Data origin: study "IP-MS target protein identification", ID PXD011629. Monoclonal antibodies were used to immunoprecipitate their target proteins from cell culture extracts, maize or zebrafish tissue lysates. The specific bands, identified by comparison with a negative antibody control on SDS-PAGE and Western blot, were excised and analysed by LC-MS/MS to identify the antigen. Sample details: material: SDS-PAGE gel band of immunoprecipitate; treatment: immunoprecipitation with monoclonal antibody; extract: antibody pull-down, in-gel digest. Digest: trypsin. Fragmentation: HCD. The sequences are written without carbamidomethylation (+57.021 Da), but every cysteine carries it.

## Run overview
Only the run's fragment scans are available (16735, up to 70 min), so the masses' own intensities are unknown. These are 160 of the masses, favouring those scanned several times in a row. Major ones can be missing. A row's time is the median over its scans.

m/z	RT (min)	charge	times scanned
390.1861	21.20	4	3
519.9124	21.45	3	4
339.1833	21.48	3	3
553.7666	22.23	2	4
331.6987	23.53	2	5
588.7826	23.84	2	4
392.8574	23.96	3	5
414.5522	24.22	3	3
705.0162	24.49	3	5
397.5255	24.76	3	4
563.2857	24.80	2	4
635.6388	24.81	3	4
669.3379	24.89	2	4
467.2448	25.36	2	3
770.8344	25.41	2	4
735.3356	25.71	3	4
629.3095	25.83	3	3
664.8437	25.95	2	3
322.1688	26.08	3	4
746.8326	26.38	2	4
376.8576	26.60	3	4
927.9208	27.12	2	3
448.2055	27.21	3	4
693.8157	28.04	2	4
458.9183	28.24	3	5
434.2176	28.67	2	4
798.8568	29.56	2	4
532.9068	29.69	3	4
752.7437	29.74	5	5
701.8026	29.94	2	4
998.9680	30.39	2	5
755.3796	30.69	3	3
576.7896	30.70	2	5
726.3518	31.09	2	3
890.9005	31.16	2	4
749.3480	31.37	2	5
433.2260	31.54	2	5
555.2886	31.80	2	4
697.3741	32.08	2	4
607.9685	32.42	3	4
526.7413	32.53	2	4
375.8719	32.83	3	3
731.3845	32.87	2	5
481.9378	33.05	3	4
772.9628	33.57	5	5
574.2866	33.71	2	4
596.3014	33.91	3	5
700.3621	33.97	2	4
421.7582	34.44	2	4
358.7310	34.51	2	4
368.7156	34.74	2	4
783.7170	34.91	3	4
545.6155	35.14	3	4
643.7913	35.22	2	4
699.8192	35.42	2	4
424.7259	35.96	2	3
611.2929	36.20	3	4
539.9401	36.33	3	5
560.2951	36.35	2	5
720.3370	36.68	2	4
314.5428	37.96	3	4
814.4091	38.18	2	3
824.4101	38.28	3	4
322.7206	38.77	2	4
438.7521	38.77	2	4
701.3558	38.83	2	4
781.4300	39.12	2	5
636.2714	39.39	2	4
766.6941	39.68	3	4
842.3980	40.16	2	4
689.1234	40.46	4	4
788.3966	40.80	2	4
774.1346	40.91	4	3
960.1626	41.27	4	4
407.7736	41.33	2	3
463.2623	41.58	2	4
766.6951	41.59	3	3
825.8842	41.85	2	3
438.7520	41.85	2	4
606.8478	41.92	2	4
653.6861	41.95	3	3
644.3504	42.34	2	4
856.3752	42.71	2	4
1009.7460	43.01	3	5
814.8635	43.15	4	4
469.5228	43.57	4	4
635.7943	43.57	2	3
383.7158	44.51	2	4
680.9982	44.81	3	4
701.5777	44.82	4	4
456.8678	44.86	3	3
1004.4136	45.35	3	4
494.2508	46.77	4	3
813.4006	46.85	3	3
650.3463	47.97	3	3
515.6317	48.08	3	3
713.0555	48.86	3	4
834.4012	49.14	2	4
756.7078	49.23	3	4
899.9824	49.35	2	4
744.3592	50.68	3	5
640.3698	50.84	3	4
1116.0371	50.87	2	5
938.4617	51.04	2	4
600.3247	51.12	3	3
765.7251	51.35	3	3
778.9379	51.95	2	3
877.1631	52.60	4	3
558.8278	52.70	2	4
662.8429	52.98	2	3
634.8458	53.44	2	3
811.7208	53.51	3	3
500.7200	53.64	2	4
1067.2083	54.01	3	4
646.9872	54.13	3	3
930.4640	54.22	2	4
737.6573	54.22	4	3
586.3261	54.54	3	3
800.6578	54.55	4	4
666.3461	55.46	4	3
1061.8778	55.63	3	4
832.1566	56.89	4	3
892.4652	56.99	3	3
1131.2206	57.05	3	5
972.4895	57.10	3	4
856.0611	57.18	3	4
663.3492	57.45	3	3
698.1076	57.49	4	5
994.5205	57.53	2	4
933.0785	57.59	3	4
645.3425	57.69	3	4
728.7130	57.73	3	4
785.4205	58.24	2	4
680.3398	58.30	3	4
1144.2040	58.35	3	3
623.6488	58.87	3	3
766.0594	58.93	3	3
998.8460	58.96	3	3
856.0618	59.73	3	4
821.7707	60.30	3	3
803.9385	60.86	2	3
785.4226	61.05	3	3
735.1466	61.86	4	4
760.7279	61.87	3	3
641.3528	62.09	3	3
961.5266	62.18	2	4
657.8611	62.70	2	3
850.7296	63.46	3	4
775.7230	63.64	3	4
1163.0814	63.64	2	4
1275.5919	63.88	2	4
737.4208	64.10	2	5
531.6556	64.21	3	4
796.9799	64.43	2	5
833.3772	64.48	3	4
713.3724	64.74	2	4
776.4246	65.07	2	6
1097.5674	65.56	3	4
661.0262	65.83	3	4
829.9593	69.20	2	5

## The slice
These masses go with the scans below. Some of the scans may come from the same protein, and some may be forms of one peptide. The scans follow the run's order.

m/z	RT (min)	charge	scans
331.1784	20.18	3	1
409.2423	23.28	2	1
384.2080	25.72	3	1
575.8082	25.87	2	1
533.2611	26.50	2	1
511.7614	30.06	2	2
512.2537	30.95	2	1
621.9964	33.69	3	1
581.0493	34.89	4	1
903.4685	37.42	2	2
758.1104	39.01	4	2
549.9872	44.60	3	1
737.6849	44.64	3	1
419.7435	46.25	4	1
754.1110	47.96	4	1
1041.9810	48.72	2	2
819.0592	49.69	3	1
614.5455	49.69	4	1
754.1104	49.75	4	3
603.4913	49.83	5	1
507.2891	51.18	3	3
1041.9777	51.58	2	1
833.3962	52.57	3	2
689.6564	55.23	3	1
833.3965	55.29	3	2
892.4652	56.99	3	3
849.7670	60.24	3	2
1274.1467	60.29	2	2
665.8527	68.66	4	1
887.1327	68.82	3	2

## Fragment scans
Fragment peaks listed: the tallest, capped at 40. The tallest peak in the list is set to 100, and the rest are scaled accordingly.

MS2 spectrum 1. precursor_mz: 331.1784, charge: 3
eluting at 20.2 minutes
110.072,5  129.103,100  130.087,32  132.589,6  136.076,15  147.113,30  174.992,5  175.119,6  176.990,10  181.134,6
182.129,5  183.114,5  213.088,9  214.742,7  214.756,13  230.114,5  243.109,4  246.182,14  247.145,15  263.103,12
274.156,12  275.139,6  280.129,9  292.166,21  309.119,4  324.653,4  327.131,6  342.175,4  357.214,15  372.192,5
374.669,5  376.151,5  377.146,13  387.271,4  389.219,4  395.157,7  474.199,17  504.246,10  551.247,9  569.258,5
Identified fragments: 147.113 (y1 +K) | 246.182 (y2 +V) | 292.166 (b2 +KY) | 389.219 (b3 +P) | 504.246 (b4 +D) | 129.103 (y1-H2O) | 130.087 (y1-NH3) | 357.214 (y3-NH3) | 342.175 (y6-NH3(2+)) | 274.156 (b2-H2O) | 275.139 (b2-NH3) | 372.192 (b3-NH3) | 327.131 (PDN internal) | 376.151 (YPD internal) | 136.076 (imm Y)
Best match: KYPDNQVK
Est. probability: 0.99
Not ruled out: none in contention

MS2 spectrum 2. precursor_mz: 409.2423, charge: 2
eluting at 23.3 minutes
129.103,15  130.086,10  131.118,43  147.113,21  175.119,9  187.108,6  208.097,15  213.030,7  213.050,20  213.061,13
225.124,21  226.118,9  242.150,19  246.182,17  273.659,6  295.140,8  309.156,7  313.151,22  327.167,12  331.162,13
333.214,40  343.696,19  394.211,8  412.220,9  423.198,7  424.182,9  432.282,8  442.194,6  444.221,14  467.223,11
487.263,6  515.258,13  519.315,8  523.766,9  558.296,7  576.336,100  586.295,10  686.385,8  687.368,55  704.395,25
Identified fragments: 147.113 (y1 +K) | 246.182 (y2 +V) | 333.214 (y3 +S) | 432.282 (y4 +V) | 519.315 (y5 +S) | 576.336 (y6 +G) | 704.395 (y7 +Q) | 242.150 (b2 +LQ) | 129.103 (y1-H2O) | 130.086 (y1-NH3) | 686.385 (y7-H2O) | 687.368 (y7-NH3) | 343.696 (y7-H2O(2+)) | 225.124 (b2-NH3) | 187.108 (SV internal) | 331.162 (GSVS internal)
Best match: LQGSVSVK
Est. probability: 0.99
Not ruled out: none in contention

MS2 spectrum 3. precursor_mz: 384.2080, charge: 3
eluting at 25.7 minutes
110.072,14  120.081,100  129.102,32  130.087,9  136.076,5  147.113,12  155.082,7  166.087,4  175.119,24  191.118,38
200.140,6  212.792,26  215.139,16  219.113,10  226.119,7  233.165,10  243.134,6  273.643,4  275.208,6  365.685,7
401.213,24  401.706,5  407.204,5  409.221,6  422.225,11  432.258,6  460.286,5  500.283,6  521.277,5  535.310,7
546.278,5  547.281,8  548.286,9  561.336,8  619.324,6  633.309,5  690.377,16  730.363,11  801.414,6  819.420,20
Identified fragments: 147.113 (y1 +K) | 275.208 (y2 +K) | 460.286 (y4 +NA) | 561.336 (y5 +T) | 690.377 (y6 +E) | 819.420 (y7 +E) | 219.113 (b2 +AF) | 129.102 (y1-H2O) | 130.087 (y1-NH3) | 801.414 (y7-H2O) | 401.213 (y7-H2O(2+)) | 191.118 (a2) | 200.140 (AK internal) | 215.139 (LE-CO internal) | 243.134 (LE internal) | 120.081 (imm F)
Best match: AFLEETNAKK
Est. probability: 0.99
Not ruled out: none in contention

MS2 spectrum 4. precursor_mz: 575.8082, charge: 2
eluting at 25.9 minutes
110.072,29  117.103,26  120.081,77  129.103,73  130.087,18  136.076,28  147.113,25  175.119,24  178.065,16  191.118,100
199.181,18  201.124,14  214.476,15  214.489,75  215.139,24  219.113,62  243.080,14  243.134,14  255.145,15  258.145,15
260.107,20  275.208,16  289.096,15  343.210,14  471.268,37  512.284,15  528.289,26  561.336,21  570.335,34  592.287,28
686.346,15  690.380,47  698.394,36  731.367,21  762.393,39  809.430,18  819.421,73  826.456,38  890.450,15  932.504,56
Same neutral mass as scan 3, at another charge and at about the same time. The peaks in common include scan 3's b2, y1, y2, y5, y6 and y7.
Identified fragments: 147.113 (y1 +K) | 275.208 (y2 +K) | 561.336 (y5 +TNA) | 690.380 (y6 +E) | 819.421 (y7 +E) | 932.504 (y8 +L) | 219.113 (b2 +AF) | 129.103 (y1-H2O) | 130.087 (y1-NH3) | 191.118 (a2) | 120.081 (imm F)
Best match: AFLEETNAKK
Est. probability: 0.99
Not ruled out: none in contention

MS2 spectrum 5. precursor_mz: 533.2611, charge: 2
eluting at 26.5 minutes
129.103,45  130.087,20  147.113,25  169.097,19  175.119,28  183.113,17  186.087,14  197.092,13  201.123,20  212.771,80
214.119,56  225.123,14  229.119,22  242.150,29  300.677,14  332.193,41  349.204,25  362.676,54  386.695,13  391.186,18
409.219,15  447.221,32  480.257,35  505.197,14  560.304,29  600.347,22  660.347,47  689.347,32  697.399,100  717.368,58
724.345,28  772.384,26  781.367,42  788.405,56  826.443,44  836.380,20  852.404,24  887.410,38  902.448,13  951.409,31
Identified fragments: 175.119 (y1 +R) | 409.219 (y3 +YA) | 480.257 (y4 +A) | 724.345 (y6 +PM(ox)) | 362.676 (y6(2+)) | 781.367 (y7 +G) | 391.186 (y7(2+)) | 852.404 (y8 +A) | 214.119 (b2 +VN) | 660.347 (y6-CH4SO) | 717.368 (y7-CH4SO) | 788.405 (y8-CH4SO) | 902.448 (y9-CH4SO) | 197.092 (b2-NH3)
Best match: VNAGPM(ox)AYAR
Est. probability: 0.99
Not ruled out: none in contention
Probably co-isolated: LDM(ox)EIDGQK, charge 2, m/z 532.75; its peaks: 147.113 (y1) | 229.119 (b2) | 332.193 (y3) | 447.221 (y4) | 505.197 (b4) | 560.304 (y5) | 689.347 (y6) | 836.380 (y7) | 951.409 (y8)

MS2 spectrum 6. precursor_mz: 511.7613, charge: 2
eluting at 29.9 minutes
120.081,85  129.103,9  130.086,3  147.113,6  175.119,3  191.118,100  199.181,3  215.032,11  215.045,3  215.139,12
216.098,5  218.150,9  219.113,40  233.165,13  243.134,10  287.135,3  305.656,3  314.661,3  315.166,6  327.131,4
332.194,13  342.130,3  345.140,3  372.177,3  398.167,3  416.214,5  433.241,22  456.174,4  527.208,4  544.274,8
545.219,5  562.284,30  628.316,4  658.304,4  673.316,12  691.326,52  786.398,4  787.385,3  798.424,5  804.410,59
Relative to scan 4, this peptide measures about 128.09 Da lighter. Shared peaks include that scan's b2 and y1. Shifted by that mass: that scan's y5 to 433.241 (y4 here), y6 to 562.284 (y5 here), y8 to 804.410 (y7 here).
Identified fragments: 147.113 (y1 +K) | 218.150 (y2 +A) | 433.241 (y4 +TN) | 562.284 (y5 +E) | 804.410 (y7 +LE) | 219.113 (b2 +AF) | 332.194 (b3 +L) | 691.326 (b6 +EET) | 129.103 (y1-H2O) | 130.086 (y1-NH3) | 315.166 (y3-NH3) | 416.214 (y4-NH3) | 544.274 (y5-H2O) | 786.398 (y7-H2O) | 787.385 (y7-NH3) | 673.316 (b6-H2O) | 191.118 (a2) | 215.139 (LE-CO internal) | 216.098 (TN internal) | 243.134 (LE internal) | 287.135 (TNA internal) | 327.131 (ETN-H2O internal) | 345.140 (ETN internal) | 372.177 (LEE internal) | 120.081 (imm F)
Best match: AFLEETNAK
Est. probability: 0.99
Not ruled out: none in contention

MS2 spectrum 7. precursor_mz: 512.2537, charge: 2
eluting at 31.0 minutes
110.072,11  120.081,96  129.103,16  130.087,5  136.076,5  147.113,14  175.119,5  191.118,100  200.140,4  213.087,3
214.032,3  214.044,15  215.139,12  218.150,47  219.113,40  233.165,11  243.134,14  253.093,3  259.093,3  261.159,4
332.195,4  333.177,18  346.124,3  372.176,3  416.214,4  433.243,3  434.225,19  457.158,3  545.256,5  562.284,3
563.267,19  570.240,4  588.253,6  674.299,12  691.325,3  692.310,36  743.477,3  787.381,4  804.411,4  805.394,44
Compared with scan 6, the neutral mass is about 0.98 Da heavier. The peaks in common include scan 6's b2, b3, b6, y1 and y2. Moved by the same mass: scan 6's y4 to 434.225, y5 to 563.267, y7 to 805.394.
Identified fragments: 147.113 (y1 +K) | 218.150 (y2 +A) | 333.177 (y3 +N(deam)) | 434.225 (y4 +T) | 563.267 (y5 +E) | 692.310 (y6 +E) | 805.394 (y7 +L) | 219.113 (b2 +AF) | 332.195 (b3 +L) | 691.325 (b6 +EET) | 129.103 (y1-H2O) | 130.087 (y1-NH3) | 200.140 (y2-H2O) | 416.214 (y4-H2O) | 545.256 (y5-H2O) | 674.299 (y6-H2O) | 787.381 (y7-H2O) | 191.118 (a2) | 215.139 (LE-CO internal) | 233.165 (FL-CO internal) | 243.134 (LE internal) | 259.093 (EE internal) | 261.159 (FL internal) | 346.124 (ETN(deam) internal) | 372.176 (LEE internal) | 120.081 (imm F)
Best match: AFLEETN(deam)AK
Est. probability: 0.99
Not ruled out: none in contention

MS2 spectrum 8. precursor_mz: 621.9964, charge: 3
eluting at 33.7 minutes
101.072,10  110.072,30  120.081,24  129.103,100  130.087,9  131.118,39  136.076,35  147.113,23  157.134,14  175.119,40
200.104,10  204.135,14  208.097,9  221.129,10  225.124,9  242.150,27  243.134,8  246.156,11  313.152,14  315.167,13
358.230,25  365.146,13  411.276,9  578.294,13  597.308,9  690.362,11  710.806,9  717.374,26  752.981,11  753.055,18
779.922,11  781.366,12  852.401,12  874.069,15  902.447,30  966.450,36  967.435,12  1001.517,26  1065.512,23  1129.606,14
Relative to scan 5, this peptide measures about 798.46 Da heavier. The peaks in common include scan 5's y1, y7 and y8.
Identified fragments: 175.119 (y1 +R) | 246.156 (y2 +A) | 781.366 (y7) | 852.401 (y8 +A) | 966.450 (y9 +N) | 1065.512 (y10 +V) | 597.308 (y11(2+) +K) | 690.362 (y13(2+) +SV) | 242.150 (b2 +LQ) | 902.447 (y9-CH4SO) | 1001.517 (y10-CH4SO) | 1129.606 (y11-CH4SO) | 225.124 (b2-NH3) | 101.072 (imm Q) | 136.076 (imm Y)
Best match: LQGSVSVKVNAGPM(ox)AYAR
Est. probability: 0.99
Not ruled out: none in contention

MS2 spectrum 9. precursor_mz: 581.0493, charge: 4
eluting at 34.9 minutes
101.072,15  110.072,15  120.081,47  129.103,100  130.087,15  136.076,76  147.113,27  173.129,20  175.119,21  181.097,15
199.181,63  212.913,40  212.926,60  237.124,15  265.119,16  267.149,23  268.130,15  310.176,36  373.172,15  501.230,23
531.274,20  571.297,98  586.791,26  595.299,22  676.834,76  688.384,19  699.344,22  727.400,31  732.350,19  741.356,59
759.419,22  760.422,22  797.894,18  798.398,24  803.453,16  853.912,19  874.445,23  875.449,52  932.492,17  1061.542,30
Identified fragments: 147.113 (y1 +K) | 310.176 (y2 +Y) | 803.453 (y6) | 932.492 (y7 +E) | 1061.542 (y8 +E) | 531.274 (y8(2+)) | 595.299 (y9(2+) +Q) | 676.834 (y10(2+) +Y) | 741.356 (y11(2+) +E) | 797.894 (y12(2+) +L) | 727.400 (b6) | 129.103 (y1-H2O) | 130.087 (y1-NH3) | 586.791 (y9-NH3(2+)) | 732.350 (y11-H2O(2+)) | 199.181 (a2) | 373.172 (KED internal) | 501.230 (KEDQ internal) | 101.072 (imm Q) | 110.072 (imm H) | 136.076 (imm Y) | 798.398 (y12(2+)+i)
Best match: LIKEDQLEYQEELRSHYK
Est. probability: 0.99
Not ruled out: none in contention

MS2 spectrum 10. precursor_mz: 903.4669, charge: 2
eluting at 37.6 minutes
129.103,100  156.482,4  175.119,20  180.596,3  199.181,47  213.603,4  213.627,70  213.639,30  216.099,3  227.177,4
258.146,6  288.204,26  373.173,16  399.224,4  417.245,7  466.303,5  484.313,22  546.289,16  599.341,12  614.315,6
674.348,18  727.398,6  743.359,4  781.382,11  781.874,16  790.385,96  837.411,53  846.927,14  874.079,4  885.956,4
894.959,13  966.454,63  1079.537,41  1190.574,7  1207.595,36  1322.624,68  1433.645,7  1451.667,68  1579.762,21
Compared with scan 9, this peptide measures about 515.25 Da lighter. Shared peaks include that scan's b6. Shifted by that mass: scan 9's y6 to 288.204 (y2 here), y7 to 417.245 (y3 here), y8 to 546.289 (y4 here).
Identified fragments: 175.119 (y1 +R) | 288.204 (y2 +L) | 417.245 (y3 +E) | 546.289 (y4 +E) | 674.348 (y5 +Q) | 837.411 (y6 +Y) | 966.454 (y7 +E) | 1079.537 (y8 +L) | 1207.595 (y9 +Q) | 1322.624 (y10 +D) | 1451.667 (y11 +E) | 1579.762 (y12 +K) | 790.385 (y12(2+)) | 846.927 (y13(2+) +I) | 227.177 (b2 +LI) | 484.313 (b4 +KE) | 599.341 (b5 +D) | 727.398 (b6 +Q) | 1190.574 (y9-NH3) | 1433.645 (y11-H2O) | 781.382 (y12-H2O(2+)) | 781.874 (y12-NH3(2+)) | 466.303 (b4-H2O) | 199.181 (a2) | 894.959 (p-NH3(2+)) | 258.146 (KE internal) | 373.173 (KED internal)
Best match: LIKEDQLEYQEELR
Est. probability: 0.99
Not ruled out: none in contention

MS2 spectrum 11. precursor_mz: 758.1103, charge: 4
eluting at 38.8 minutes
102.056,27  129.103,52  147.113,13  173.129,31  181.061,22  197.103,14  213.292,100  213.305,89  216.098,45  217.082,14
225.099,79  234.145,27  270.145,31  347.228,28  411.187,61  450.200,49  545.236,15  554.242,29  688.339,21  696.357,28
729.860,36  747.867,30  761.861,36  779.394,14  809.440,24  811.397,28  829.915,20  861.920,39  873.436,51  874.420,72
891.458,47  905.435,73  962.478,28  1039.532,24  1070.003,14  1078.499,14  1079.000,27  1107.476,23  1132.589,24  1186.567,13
Identified fragments: 147.113 (y1 +K) | 234.145 (y2 +S) | 347.228 (y3 +L) | 891.458 (y8) | 1132.589 (y10 +QI) | 688.339 (y12(2+) +NE) | 761.861 (y13(2+) +M(ox)) | 811.397 (y14(2+) +V) | 861.920 (y15(2+) +T) | 905.435 (y16(2+) +S) | 225.099 (b2 +SH) | 1107.476 (b9) | 554.242 (b9(2+)) | 129.103 (y1-H2O) | 873.436 (y8-H2O) | 874.420 (y8-NH3) | 729.860 (y13-CH4SO(2+)) | 779.394 (y14-CH4SO(2+)) | 829.915 (y15-CH4SO(2+)) | 545.236 (b9-H2O(2+)) | 197.103 (a2) | 217.082 (SE internal) | 102.056 (imm E)
Best match: SHYKDM(ox)LSELSTVM(ox)NEQITGRDDLSK
Est. probability: 0.90
Not ruled out: none in contention

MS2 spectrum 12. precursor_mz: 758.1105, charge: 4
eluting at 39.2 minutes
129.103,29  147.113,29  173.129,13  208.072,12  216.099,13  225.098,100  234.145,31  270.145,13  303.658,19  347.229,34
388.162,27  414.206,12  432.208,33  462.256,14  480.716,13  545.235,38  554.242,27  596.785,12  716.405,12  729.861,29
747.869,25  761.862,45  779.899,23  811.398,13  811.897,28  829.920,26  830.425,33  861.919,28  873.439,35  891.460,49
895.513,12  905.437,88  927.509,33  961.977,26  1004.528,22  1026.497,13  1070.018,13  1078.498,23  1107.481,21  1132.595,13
Same precursor as scan 11 and at about the same time. The peaks in common include scan 11's y2, y3, y8, y10, y13(2+), y14(2+), y15(2+) and y16(2+).
Identified fragments: 147.113 (y1 +K) | 234.145 (y2 +S) | 347.229 (y3 +L) | 462.256 (y4 +D) | 891.460 (y8) | 1004.528 (y9 +I) | 1132.595 (y10 +Q) | 761.862 (y13(2+) +M(ox)NE) | 811.398 (y14(2+) +V) | 861.919 (y15(2+) +T) | 905.437 (y16(2+) +S) | 961.977 (y17(2+) +L) | 1026.497 (y18(2+) +E) | 1070.018 (y19(2+) +S) | 225.098 (b2 +SH) | 388.162 (b3 +Y) | 1107.481 (b9) | 554.242 (b9(2+)) | 129.103 (y1-H2O) | 873.439 (y8-H2O) | 729.861 (y13-CH4SO(2+)) | 829.920 (y15-CH4SO(2+)) | 480.716 (b8-H2O(2+)) | 545.235 (b9-H2O(2+)) | 830.425 (y15-CH4SO(2+)+i)
Best match: SHYKDM(ox)LSELSTVM(ox)NEQITGRDDLSK
Est. probability: 0.99
Not ruled out: none in contention

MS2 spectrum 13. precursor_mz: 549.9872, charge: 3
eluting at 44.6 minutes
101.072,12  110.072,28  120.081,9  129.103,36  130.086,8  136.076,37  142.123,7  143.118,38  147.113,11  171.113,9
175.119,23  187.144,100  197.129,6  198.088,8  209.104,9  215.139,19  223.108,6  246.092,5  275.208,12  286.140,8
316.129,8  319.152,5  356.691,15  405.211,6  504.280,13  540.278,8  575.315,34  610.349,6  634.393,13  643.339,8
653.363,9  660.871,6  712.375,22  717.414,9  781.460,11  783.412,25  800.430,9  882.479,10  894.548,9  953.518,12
Identified fragments: 147.113 (y1 +K) | 275.208 (y2 +K) | 634.393 (y5 +PYV) | 781.460 (y6 +F) | 894.548 (y7 +L) | 610.349 (y10(2+) +TSH) | 660.871 (y11(2+) +T) | 717.414 (y12(2+) +L) | 215.139 (b2 +TI) | 129.103 (y1-H2O) | 130.086 (y1-NH3) | 197.129 (b2-H2O) | 187.144 (a2) | 110.072 (imm H) | 120.081 (imm F) | 136.076 (imm Y)
Best match: TILTTSHLFPYVKK
Est. probability: 0.99
Not ruled out: none in contention

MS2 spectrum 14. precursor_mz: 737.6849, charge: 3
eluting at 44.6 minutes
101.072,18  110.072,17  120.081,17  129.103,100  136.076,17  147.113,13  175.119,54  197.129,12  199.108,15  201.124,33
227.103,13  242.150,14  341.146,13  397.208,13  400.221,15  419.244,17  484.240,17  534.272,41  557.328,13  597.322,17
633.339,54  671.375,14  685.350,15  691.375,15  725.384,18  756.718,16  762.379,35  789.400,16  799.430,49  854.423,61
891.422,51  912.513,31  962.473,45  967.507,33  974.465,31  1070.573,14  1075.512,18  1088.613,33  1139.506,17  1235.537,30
Identified fragments: 175.119 (y1 +R) | 419.244 (y3 +MI) | 534.272 (y4 +D) | 633.339 (y5 +V) | 762.379 (y6 +E) | 891.422 (y7 +E) | 1139.506 (y9 +TM(ox)) | 557.328 (b5) | 671.375 (b6 +N) | 799.430 (b7 +Q) | 400.221 (b7(2+)) | 912.513 (b8 +L) | 974.465 (y8-CH4SO) | 1075.512 (y9-CH4SO) | 1235.537 (y10-CH4SO) | 101.072 (imm Q)
Best match: KVSELNQLCTM(ox)EEVDMIR
Est. probability: 0.99
Not ruled out: none in contention

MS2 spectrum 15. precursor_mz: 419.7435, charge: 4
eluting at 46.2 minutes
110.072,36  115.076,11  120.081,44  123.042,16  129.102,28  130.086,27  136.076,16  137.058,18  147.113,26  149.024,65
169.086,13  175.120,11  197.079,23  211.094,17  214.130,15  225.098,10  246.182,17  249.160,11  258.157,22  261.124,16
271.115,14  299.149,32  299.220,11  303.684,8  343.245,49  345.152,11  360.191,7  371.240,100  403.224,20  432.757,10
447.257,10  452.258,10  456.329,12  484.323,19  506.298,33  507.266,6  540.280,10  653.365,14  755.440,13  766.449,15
Identified fragments: 147.113 (y1 +K) | 246.182 (y2 +V) | 506.298 (y4 +PY) | 653.365 (y5 +F) | 766.449 (y6 +L) | 452.258 (y7(2+) +H) | 258.157 (b2 +RT) | 371.240 (b3 +I) | 484.323 (b4 +L) | 129.102 (y1-H2O) | 130.086 (y1-NH3) | 755.440 (b7-H2O) | 343.245 (a3) | 456.329 (a4) | 225.098 (SH internal) | 261.124 (PY internal) | 360.191 (PYV internal) | 110.072 (imm H) | 120.081 (imm F) | 136.076 (imm Y)
Best match: RTILTTSHLFPYVK
Est. probability: 0.99
Not ruled out: none in contention

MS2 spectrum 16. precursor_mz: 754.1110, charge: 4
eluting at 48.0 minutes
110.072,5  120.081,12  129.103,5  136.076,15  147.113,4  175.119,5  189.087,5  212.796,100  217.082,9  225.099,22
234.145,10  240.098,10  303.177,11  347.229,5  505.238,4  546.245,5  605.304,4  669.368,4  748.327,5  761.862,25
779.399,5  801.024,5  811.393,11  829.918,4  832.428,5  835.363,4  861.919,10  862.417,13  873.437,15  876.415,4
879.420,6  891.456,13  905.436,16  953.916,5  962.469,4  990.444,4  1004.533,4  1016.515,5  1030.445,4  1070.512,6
Compared with scan 11, this peptide measures about 16.00 Da lighter. Shared peaks include that scan's y1, y2, y3, y8, y13(2+), y14(2+), y15(2+) and y16(2+). Shifted by that mass, divided by the ion's charge: scan 11's b9(2+) to 546.245.
Identified fragments: 147.113 (y1 +K) | 234.145 (y2 +S) | 347.229 (y3 +L) | 891.456 (y8) | 1004.533 (y9 +I) | 761.862 (y13(2+)) | 811.393 (y14(2+) +V) | 861.919 (y15(2+) +T) | 905.436 (y16(2+) +S) | 225.099 (b2 +SH) | 546.245 (b9(2+)) | 129.103 (y1-H2O) | 873.437 (y8-H2O) | 779.399 (y14-CH4SO(2+)) | 829.918 (y15-CH4SO(2+)) | 110.072 (imm H) | 136.076 (imm Y) | 862.417 (y15(2+)+i)
Best match: SHYKDMLSELSTVM(ox)NEQITGRDDLSK
Est. probability: 0.90
Not ruled out: none in contention

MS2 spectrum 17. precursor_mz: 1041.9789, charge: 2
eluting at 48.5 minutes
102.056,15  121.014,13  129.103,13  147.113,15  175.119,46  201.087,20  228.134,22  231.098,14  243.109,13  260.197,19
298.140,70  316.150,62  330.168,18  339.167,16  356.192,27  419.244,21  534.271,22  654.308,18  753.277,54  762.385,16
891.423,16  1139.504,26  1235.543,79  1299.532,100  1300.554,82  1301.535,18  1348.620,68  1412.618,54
Compared with scan 14, this peptide measures about 128.09 Da lighter. Shared peaks include that scan's y1, y3, y4, y6, y7 and y9.
Identified fragments: 175.119 (y1 +R) | 419.244 (y3 +MI) | 534.271 (y4 +D) | 762.385 (y6 +EV) | 891.423 (y7 +E) | 1139.504 (y9 +TM(ox)) | 1299.532 (y10 +C) | 1412.618 (y11 +L) | 316.150 (b3 +VSE) | 1235.543 (y10-CH4SO) | 1348.620 (y11-CH4SO) | 298.140 (b3-H2O) | 654.308 (b6-NH3) | 228.134 (LN internal) | 243.109 (NQ internal) | 330.168 (SEL internal) | 356.192 (LNQ internal) | 102.056 (imm E)
Best match: VSELNQLCTM(ox)EEVDMIR
Est. probability: 0.99
Not ruled out: none in contention

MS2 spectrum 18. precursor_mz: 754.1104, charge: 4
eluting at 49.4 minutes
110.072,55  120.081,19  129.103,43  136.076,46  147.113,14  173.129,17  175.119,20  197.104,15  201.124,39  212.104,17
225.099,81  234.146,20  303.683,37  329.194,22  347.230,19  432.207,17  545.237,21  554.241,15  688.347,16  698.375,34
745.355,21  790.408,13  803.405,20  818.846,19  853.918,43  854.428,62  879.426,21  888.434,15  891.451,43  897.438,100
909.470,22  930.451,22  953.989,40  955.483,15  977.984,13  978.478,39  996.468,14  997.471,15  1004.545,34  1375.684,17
Same precursor as scan 16. A modification may sit on another residue here, which would move the fragments between the two sites. Recurring here: that scan's b2, y1, y2, y3, y8 and y9.
Identified fragments: 147.113 (y1 +K) | 234.146 (y2 +S) | 347.230 (y3 +L) | 790.408 (y7) | 891.451 (y8 +T) | 1004.545 (y9 +I) | 1375.684 (y12 +NEQ) | 688.347 (y12(2+)) | 803.405 (y14(2+) +VM) | 853.918 (y15(2+) +T) | 897.438 (y16(2+) +S) | 953.989 (y17(2+) +L) | 930.451 (y24(3+)) | 225.099 (b2 +SH) | 554.241 (b9(2+)) | 129.103 (y1-H2O) | 888.434 (y16-H2O(2+)) | 545.237 (b9-H2O(2+)) | 745.355 (b13-H2O(2+)) | 197.104 (a2) | 173.129 (LS-CO internal) | 201.124 (LS internal) | 110.072 (imm H) | 136.076 (imm Y) | 854.428 (y15(2+)+i)
Best match: SHYKDM(ox)LSELSTVMNEQITGRDDLSK
Est. probability: 0.90
Not ruled out: none in contention

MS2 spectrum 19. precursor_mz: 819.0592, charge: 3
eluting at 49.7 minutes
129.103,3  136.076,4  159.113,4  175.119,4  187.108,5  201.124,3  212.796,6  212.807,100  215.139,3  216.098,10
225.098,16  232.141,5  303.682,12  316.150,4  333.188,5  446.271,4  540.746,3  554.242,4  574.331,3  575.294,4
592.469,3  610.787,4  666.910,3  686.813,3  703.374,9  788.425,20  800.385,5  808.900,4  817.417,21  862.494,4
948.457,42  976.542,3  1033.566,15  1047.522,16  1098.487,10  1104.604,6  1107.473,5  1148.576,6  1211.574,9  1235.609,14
Compared with scan 18, this peptide measures about 558.26 Da lighter. Shared peaks include that scan's b2 and b9(2+). Shifted by that mass: scan 18's y8 to 333.188 (y3 here), y12 to 817.417 (y7 here).
Identified fragments: 175.119 (y1 +R) | 232.141 (y2 +G) | 333.188 (y3 +T) | 446.271 (y4 +I) | 574.331 (y5 +Q) | 703.374 (y6 +E) | 817.417 (y7 +N) | 948.457 (y8 +M) | 1047.522 (y9 +V) | 1148.576 (y10 +T) | 1235.609 (y11 +S) | 225.098 (b2 +SH) | 1107.473 (b9) | 554.242 (b9(2+)) | 610.787 (b10(2+) +L) | 800.385 (y7-NH3) | 201.124 (LS internal) | 215.139 (IT internal) | 136.076 (imm Y)
Best match: SHYKDM(ox)LSELSTVMNEQITGR
Est. probability: 0.99
Not ruled out: none in contention

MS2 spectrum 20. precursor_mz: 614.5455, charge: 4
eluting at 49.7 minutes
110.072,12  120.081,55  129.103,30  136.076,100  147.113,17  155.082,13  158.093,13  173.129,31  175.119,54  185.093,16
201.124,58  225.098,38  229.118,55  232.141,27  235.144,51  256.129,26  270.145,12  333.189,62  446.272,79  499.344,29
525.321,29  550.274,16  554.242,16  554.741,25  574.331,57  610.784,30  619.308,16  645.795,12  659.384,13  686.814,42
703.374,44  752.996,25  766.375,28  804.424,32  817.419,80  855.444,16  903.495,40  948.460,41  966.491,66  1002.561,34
The same neutral mass as scan 19, at another charge and at about the same time. The peaks in common include that scan's y1, y2, y3, y4, y5, y6, y7 and y8.
Identified fragments: 175.119 (y1 +R) | 232.141 (y2 +G) | 333.189 (y3 +T) | 446.272 (y4 +I) | 574.331 (y5 +Q) | 703.374 (y6 +E) | 817.419 (y7 +N) | 948.460 (y8 +M) | 225.098 (b2 +SH) | 554.242 (b9(2+)) | 610.784 (b10(2+) +L) | 158.093 (y1-NH3) | 173.129 (LS-CO internal) | 201.124 (LS internal) | 110.072 (imm H) | 136.076 (imm Y)
Best match: SHYKDM(ox)LSELSTVMNEQITGR
Est. probability: 0.99
Not ruled out: none in contention

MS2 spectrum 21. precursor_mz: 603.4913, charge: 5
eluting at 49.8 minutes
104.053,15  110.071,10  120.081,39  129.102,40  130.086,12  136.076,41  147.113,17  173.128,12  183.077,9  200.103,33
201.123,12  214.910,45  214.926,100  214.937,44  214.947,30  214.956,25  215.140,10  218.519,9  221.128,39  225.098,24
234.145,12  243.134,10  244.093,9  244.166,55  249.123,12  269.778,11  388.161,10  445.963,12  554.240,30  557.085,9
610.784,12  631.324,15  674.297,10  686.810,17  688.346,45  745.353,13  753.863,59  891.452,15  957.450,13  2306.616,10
The same neutral mass as scan 16, in a different charge state, but 2 min later. A modification may sit on another residue here, which would move the fragments between the two sites. The peaks in common include that scan's b2, y1, y2 and y8.
Identified fragments: 147.113 (y1 +K) | 234.145 (y2 +S) | 891.452 (y8) | 631.324 (y11(2+) +EQI) | 688.346 (y12(2+) +N) | 753.863 (y13(2+) +M) | 225.098 (b2 +SH) | 388.161 (b3 +Y) | 554.240 (b9(2+)) | 610.784 (b10(2+) +L) | 129.102 (y1-H2O) | 130.086 (y1-NH3) | 745.353 (b13-H2O(2+)) | 104.053 (imm M) | 110.071 (imm H) | 136.076 (imm Y)
Best match: SHYKDM(ox)LSELSTVMNEQITGRDDLSK
Est. probability: 0.90
Not ruled out: none in contention

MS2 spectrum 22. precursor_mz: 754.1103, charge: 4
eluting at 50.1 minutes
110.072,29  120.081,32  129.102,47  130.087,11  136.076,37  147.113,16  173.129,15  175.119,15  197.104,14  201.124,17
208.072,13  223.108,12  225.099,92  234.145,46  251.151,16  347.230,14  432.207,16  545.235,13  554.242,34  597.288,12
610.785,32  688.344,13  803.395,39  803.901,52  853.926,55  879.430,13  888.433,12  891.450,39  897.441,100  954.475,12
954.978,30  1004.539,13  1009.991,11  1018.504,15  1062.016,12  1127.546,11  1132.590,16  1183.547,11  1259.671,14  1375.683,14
Same precursor as scan 18. Recurring here: that scan's y3, y8, y9, y12, y12(2+), y14(2+), y15(2+) and y16(2+).
Identified fragments: 147.113 (y1 +K) | 234.145 (y2 +S) | 347.230 (y3 +L) | 891.450 (y8) | 1004.539 (y9 +I) | 1132.590 (y10 +Q) | 1375.683 (y12 +NE) | 688.344 (y12(2+)) | 803.395 (y14(2+) +VM) | 853.926 (y15(2+) +T) | 897.441 (y16(2+) +S) | 1018.504 (y18(2+) +EL) | 1062.016 (y19(2+) +S) | 225.099 (b2 +SH) | 554.242 (b9(2+)) | 610.785 (b10(2+) +L) | 129.102 (y1-H2O) | 130.087 (y1-NH3) | 888.433 (y16-H2O(2+)) | 1009.991 (y18-NH3(2+)) | 545.235 (b9-H2O(2+)) | 197.104 (a2) | 173.129 (LS-CO internal) | 201.124 (LS internal) | 110.072 (imm H) | 136.076 (imm Y) | 803.901 (y14(2+)+i)
Best match: SHYKDM(ox)LSELSTVMNEQITGRDDLSK
Est. probability: 0.99
Not ruled out: none in contention

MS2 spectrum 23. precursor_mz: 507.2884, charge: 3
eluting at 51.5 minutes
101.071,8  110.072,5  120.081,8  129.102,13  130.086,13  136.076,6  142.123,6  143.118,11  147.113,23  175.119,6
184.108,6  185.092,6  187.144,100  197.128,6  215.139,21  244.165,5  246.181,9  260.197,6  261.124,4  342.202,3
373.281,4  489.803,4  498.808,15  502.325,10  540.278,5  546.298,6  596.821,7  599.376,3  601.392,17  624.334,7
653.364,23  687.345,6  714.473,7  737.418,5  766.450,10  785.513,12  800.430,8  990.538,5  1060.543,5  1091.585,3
Against scan 13, this peptide measures about 128.10 Da lighter. Shared peaks include scan 13's b2 and y1. Moved by the same mass, divided by the ion's charge: scan 13's y6 to 653.364 (y5 here), y7 to 766.450 (y6 here), y10(2+) to 546.298 (y9(2+) here), y11(2+) to 596.821 (y10(2+) here).
Identified fragments: 147.113 (y1 +K) | 246.181 (y2 +V) | 653.364 (y5 +FPY) | 766.450 (y6 +L) | 990.538 (y8 +SH) | 1091.585 (y9 +T) | 546.298 (y9(2+)) | 596.821 (y10(2+) +T) | 215.139 (b2 +TI) | 129.102 (y1-H2O) | 130.086 (y1-NH3) | 197.128 (b2-H2O) | 187.144 (a2) | 261.124 (PY internal) | 110.072 (imm H) | 120.081 (imm F) | 136.076 (imm Y)
Best match: TILTTSHLFPYVK
Est. probability: 0.99
Not ruled out: none in contention

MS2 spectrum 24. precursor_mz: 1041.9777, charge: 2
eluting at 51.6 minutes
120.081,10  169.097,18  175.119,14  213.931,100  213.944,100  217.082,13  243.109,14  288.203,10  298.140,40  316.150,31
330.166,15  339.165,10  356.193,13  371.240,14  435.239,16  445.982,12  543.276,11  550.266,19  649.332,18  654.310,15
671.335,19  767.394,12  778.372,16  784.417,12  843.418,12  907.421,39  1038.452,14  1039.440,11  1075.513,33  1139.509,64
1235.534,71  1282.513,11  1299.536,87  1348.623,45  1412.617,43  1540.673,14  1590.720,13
Same precursor as scan 17, but 3 min later. A modification may sit on another residue here, which would move the fragments between the two sites. The peaks in common include scan 17's b3, y1, y9, y10 and y11.
Identified fragments: 175.119 (y1 +R) | 288.203 (y2 +I) | 435.239 (y3 +M(ox)) | 550.266 (y4 +D) | 649.332 (y5 +V) | 778.372 (y6 +E) | 907.421 (y7 +E) | 1038.452 (y8 +M) | 1139.509 (y9 +T) | 1299.536 (y10 +C) | 1412.617 (y11 +L) | 1540.673 (y12 +Q) | 316.150 (b3 +VSE) | 543.276 (b5 +LN) | 671.335 (b6 +Q) | 784.417 (b7 +L) | 371.240 (y3-CH4SO) | 843.418 (y7-CH4SO) | 1075.513 (y9-CH4SO) | 1235.534 (y10-CH4SO) | 1282.513 (y10-NH3) | 1348.623 (y11-CH4SO) | 1590.720 (y13-CH4SO) | 169.097 (b2-H2O) | 298.140 (b3-H2O) | 654.310 (b6-NH3) | 767.394 (b7-NH3) | 217.082 (SE internal) | 243.109 (NQ internal) | 330.166 (SEL internal) | 356.193 (LNQ internal)
Best match: VSELNQLCTMEEVDM(ox)IR
Est. probability: 0.99
Not ruled out: none in contention

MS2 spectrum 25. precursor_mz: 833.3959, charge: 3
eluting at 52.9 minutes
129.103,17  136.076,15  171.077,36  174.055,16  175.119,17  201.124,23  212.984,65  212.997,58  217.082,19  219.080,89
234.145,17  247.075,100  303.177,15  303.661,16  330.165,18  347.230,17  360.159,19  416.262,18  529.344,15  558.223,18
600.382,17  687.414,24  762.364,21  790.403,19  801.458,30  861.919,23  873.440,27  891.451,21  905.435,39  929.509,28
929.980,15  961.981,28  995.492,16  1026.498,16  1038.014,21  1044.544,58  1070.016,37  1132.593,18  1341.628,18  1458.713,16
Compared with scan 22, the neutral mass is about 515.25 Da lighter. Recurring here: scan 22's y2, y3, y8 and y10.
Identified fragments: 234.145 (y2 +SK) | 347.230 (y3 +L) | 790.403 (y7) | 891.451 (y8 +T) | 1132.593 (y10 +QI) | 861.919 (y15(2+)) | 905.435 (y16(2+) +S) | 961.981 (y17(2+) +L) | 1026.498 (y18(2+) +E) | 1070.016 (y19(2+) +S) | 247.075 (b2 +DM) | 360.159 (b3 +L) | 129.103 (y1-H2O) | 873.440 (y8-H2O) | 1458.713 (y13-CH4SO) | 929.980 (y17-CH4SO(2+)) | 1038.014 (y19-CH4SO(2+)) | 558.223 (b5-H2O) | 219.080 (a2) | 201.124 (LS internal) | 217.082 (SE internal) | 330.165 (LSE internal)
Best match: DMLSELSTVM(ox)NEQITGRDDLSK
Est. probability: 0.99
Not ruled out: none in contention

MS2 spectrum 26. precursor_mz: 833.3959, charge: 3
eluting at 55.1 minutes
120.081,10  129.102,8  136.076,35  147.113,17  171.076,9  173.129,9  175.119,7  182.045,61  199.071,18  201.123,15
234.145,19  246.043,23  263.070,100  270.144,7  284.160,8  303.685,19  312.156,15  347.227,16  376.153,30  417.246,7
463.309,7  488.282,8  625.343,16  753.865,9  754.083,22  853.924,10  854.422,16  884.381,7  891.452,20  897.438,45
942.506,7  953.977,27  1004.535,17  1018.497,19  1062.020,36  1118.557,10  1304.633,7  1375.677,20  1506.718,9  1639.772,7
Same precursor as scan 25, but 2 min later. A modification may sit on another residue here, which would move the fragments between the two sites. The peaks in common include scan 25's y2, y3 and y8.
Identified fragments: 147.113 (y1 +K) | 234.145 (y2 +S) | 347.227 (y3 +L) | 891.452 (y8) | 1004.535 (y9 +I) | 1375.677 (y12 +NEQ) | 1506.718 (y13 +M) | 753.865 (y13(2+)) | 853.924 (y15(2+) +TV) | 897.438 (y16(2+) +S) | 953.977 (y17(2+) +L) | 1018.497 (y18(2+) +E) | 1062.020 (y19(2+) +S) | 1118.557 (y20(2+) +L) | 263.070 (b2 +DM(ox)) | 376.153 (b3 +L) | 129.102 (y1-H2O) | 199.071 (b2-CH4SO) | 312.156 (b3-CH4SO) | 173.129 (LS-CO internal) | 201.123 (LS internal) | 854.422 (y15(2+)+i)
Best match: DM(ox)LSELSTVMNEQITGRDDLSK
Est. probability: 0.99
Not ruled out: none in contention

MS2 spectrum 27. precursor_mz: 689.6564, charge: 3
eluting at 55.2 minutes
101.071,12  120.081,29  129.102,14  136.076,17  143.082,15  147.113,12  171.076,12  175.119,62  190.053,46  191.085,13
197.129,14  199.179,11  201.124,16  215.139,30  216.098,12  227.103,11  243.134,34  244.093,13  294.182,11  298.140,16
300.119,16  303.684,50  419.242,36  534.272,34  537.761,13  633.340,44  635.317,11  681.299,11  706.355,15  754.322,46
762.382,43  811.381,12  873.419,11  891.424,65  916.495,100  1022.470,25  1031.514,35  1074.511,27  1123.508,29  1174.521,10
Against scan 24, the neutral mass is about 15.99 Da lighter. The peaks in common include that scan's y1. Shifted by that mass: that scan's y3 to 419.242, y4 to 534.272, y5 to 633.340, y6 to 762.382, y7 to 891.424.
Identified fragments: 175.119 (y1 +R) | 419.242 (y3 +MI) | 534.272 (y4 +D) | 633.340 (y5 +V) | 762.382 (y6 +E) | 891.424 (y7 +E) | 1022.470 (y8 +M) | 1123.508 (y9 +T) | 873.419 (y7-H2O) | 298.140 (b3-H2O) | 101.071 (imm Q)
Best match: VSELNQLCTMEEVDMIR
Est. probability: 0.99
Not ruled out: none in contention

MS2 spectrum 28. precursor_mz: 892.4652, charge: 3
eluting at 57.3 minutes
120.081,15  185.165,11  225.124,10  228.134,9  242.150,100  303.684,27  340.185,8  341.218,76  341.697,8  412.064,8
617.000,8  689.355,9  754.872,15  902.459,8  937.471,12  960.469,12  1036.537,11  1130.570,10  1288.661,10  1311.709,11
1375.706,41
Identified fragments: 937.471 (y8) | 1036.537 (y9 +V) | 1375.706 (y12 +PIE) | 960.469 (y17(2+)) | 242.150 (b2 +IQ) | 341.218 (b3 +V) | 1311.709 (y12-CH4SO) | 225.124 (b2-NH3) | 228.134 (QV internal) | 340.185 (PIE internal)
Best match: IQVISQSSTELNPIEVAIDEM(ox)SKK
Est. probability: 0.90
Not ruled out: none in contention

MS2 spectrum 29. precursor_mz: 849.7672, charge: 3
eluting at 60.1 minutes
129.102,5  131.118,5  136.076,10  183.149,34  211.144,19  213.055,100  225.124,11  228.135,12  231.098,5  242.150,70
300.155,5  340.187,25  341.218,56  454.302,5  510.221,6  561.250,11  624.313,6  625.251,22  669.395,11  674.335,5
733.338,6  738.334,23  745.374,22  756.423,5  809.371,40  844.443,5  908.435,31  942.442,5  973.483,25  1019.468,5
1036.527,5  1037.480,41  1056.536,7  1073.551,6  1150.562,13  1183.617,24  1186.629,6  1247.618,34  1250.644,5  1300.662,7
Relative to scan 28, the neutral mass is about 128.09 Da lighter. Shared peaks include that scan's b2 and b3. Moved by the same mass: that scan's y8 to 809.371 (y7 here), y9 to 908.435 (y8 here), y12 to 1247.618 (y11 here).
Identified fragments: 510.221 (y4) | 625.251 (y5 +D) | 738.334 (y6 +I) | 809.371 (y7 +A) | 908.435 (y8 +V) | 1037.480 (y9 +E) | 1150.562 (y10 +I) | 1247.618 (y11 +P) | 624.313 (y11(2+)) | 242.150 (b2 +IQ) | 341.218 (b3 +V) | 454.302 (b4 +I) | 669.395 (b6 +SQ) | 756.423 (b7 +S) | 1073.551 (b10 +STE) | 1186.629 (b11 +L) | 1300.662 (b12 +N) | 129.102 (y1-H2O) | 561.250 (y5-CH4SO) | 674.335 (y6-CH4SO) | 745.374 (y7-CH4SO) | 844.443 (y8-CH4SO) | 973.483 (y9-CH4SO) | 1019.468 (y9-H2O) | 1183.617 (y11-CH4SO) | 225.124 (b2-NH3) | 183.149 (PI-CO internal) | 211.144 (PI internal) | 228.135 (QV internal) | 231.098 (TE internal) | 300.155 (EVA internal) | 340.187 (PIE internal)
Best match: IQVISQSSTELNPIEVAIDEM(ox)SK
Est. probability: 0.99
Not ruled out: none in contention

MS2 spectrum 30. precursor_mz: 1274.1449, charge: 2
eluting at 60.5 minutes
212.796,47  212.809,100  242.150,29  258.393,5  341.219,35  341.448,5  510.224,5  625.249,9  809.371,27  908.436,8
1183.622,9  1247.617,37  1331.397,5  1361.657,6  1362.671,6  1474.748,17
Same neutral mass as scan 29, at another charge and at about the same time. Recurring here: that scan's b2, b3, y4, y5, y7, y8 and y11.
Identified fragments: 510.224 (y4) | 625.249 (y5 +D) | 809.371 (y7 +AI) | 908.436 (y8 +V) | 1247.617 (y11 +PIE) | 1361.657 (y12 +N) | 1474.748 (y13 +L) | 242.150 (b2 +IQ) | 341.219 (b3 +V) | 1183.622 (y11-CH4SO) | 1362.671 (y12+i)
Best match: IQVISQSSTELNPIEVAIDEM(ox)SK
Est. probability: 0.90
Not ruled out: none in contention

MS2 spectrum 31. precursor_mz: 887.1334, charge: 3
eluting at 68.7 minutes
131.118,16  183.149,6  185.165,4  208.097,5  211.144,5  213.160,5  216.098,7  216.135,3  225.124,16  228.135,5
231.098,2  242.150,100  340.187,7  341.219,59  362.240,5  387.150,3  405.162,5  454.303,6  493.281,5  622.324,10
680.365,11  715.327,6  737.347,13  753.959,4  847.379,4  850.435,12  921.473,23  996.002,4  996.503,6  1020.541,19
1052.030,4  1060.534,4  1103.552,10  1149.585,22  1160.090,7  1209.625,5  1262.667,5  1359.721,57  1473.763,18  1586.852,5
Compared with scan 28, this peptide measures about 16.00 Da lighter. Recurring here: that scan's b2 and b3. Moved by the same mass: scan 28's y8 to 921.473, y9 to 1020.541, y12 to 1359.721.
Identified fragments: 362.240 (y3 +SKK) | 493.281 (y4 +M) | 622.324 (y5 +E) | 737.347 (y6 +D) | 850.435 (y7 +I) | 921.473 (y8 +A) | 1020.541 (y9 +V) | 1149.585 (y10 +E) | 1262.667 (y11 +I) | 1359.721 (y12 +P) | 680.365 (y12(2+)) | 1473.763 (y13 +N) | 1586.852 (y14 +L) | 996.002 (y18(2+)) | 1103.552 (y20(2+) +SQ) | 1160.090 (y21(2+) +I) | 1209.625 (y22(2+) +V) | 242.150 (b2 +IQ) | 341.219 (b3 +V) | 454.303 (b4 +I) | 225.124 (b2-NH3) | 183.149 (PI-CO internal) | 185.165 (VI-CO internal) | 211.144 (PI internal) | 213.160 (VI internal) | 216.098 (SQ internal) | 216.135 (SK internal) | 228.135 (QV internal) | 231.098 (TE internal) | 340.187 (PIE internal) | 405.162 (SSTE internal) | 996.503 (y18(2+)+i)
Best match: IQVISQSSTELNPIEVAIDEMSKK
Est. probability: 0.99
Not ruled out: none in contention

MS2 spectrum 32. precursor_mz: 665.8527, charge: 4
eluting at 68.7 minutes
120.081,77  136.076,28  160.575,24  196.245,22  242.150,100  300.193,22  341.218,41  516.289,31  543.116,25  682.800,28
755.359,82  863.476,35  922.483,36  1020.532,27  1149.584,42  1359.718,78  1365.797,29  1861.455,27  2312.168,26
Identified fragments: 1020.532 (y9) | 1149.584 (y10 +E) | 1359.718 (y12 +PI) | 242.150 (b2 +IQ) | 341.218 (b3 +V) | 300.193 (VIS internal)
Best match: IQVISQSSTELNPIEVAIDEMSKK at M+1
Est. probability: 0.60
Not ruled out: none in contention

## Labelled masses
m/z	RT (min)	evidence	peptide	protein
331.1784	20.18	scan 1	KYPDNQVK	DOCK10
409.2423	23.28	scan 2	LQGSVSVK	DOCK10
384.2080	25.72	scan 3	AFLEETNAKK	DOCK10
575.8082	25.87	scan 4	AFLEETNAKK	DOCK10
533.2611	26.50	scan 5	VNAGPM(ox)AYAR	DOCK10 (or a close relative)
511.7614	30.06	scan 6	AFLEETNAK	DOCK10
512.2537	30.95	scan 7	AFLEETN(deam)AK	DOCK10
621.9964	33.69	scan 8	LQGSVSVKVNAGPM(ox)AYAR	DOCK10
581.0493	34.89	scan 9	LIKEDQLEYQEELRSHYK	DOCK10
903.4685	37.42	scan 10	LIKEDQLEYQEELR	DOCK10
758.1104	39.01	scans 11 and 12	SHYKDM(ox)LSELSTVM(ox)NEQITGRDDLSK	DOCK10
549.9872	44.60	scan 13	TILTTSHLFPYVKK	DOCK10
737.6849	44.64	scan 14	KVSELNQLCTM(ox)EEVDMIR	DOCK10
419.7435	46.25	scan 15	RTILTTSHLFPYVK	DOCK10
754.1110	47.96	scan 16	SHYKDMLSELSTVM(ox)NEQITGRDDLSK	DOCK10
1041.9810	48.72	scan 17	VSELNQLCTM(ox)EEVDMIR	DOCK10
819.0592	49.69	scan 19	SHYKDM(ox)LSELSTVMNEQITGR	DOCK10
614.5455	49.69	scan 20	SHYKDM(ox)LSELSTVMNEQITGR	DOCK10
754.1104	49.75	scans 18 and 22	SHYKDM(ox)LSELSTVMNEQITGRDDLSK	DOCK10
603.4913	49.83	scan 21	SHYKDM(ox)LSELSTVMNEQITGRDDLSK	DOCK10
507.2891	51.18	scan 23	TILTTSHLFPYVK	DOCK10
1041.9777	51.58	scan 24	VSELNQLCTMEEVDM(ox)IR	DOCK10
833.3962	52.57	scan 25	DMLSELSTVM(ox)NEQITGRDDLSK	DOCK10
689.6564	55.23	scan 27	VSELNQLCTMEEVDMIR	DOCK10
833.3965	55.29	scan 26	DM(ox)LSELSTVMNEQITGRDDLSK	DOCK10
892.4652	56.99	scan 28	IQVISQSSTELNPIEVAIDEM(ox)SKK	DOCK10
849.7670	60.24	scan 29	IQVISQSSTELNPIEVAIDEM(ox)SK	DOCK10
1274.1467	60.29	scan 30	IQVISQSSTELNPIEVAIDEM(ox)SK	DOCK10
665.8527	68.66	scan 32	IQVISQSSTELNPIEVAIDEMSKK at M+1 (uncertain)	DOCK10, if the peptide is right
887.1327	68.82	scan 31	IQVISQSSTELNPIEVAIDEMSKK	DOCK10

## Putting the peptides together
- Scans 1, 2, 3, 4, 5, 6, 7, 8, 9, 10, 11, 12, 13, 14, 15, 16, 17, 18, 19, 20, 21, 22, 23, 24, 25, 26, 27, 28, 29, 30 and 31: 18 peptides of Dedicator of cytokinesis protein 10 (DOCK10, Q96BY6, Homo sapiens). These scans cover residues 2000-2014, 2016-2056, 2061-2095 and 2118-2157 of its 2186 residues. 1 of the peptides could also come from a close relative. Scan 32 may belong here too.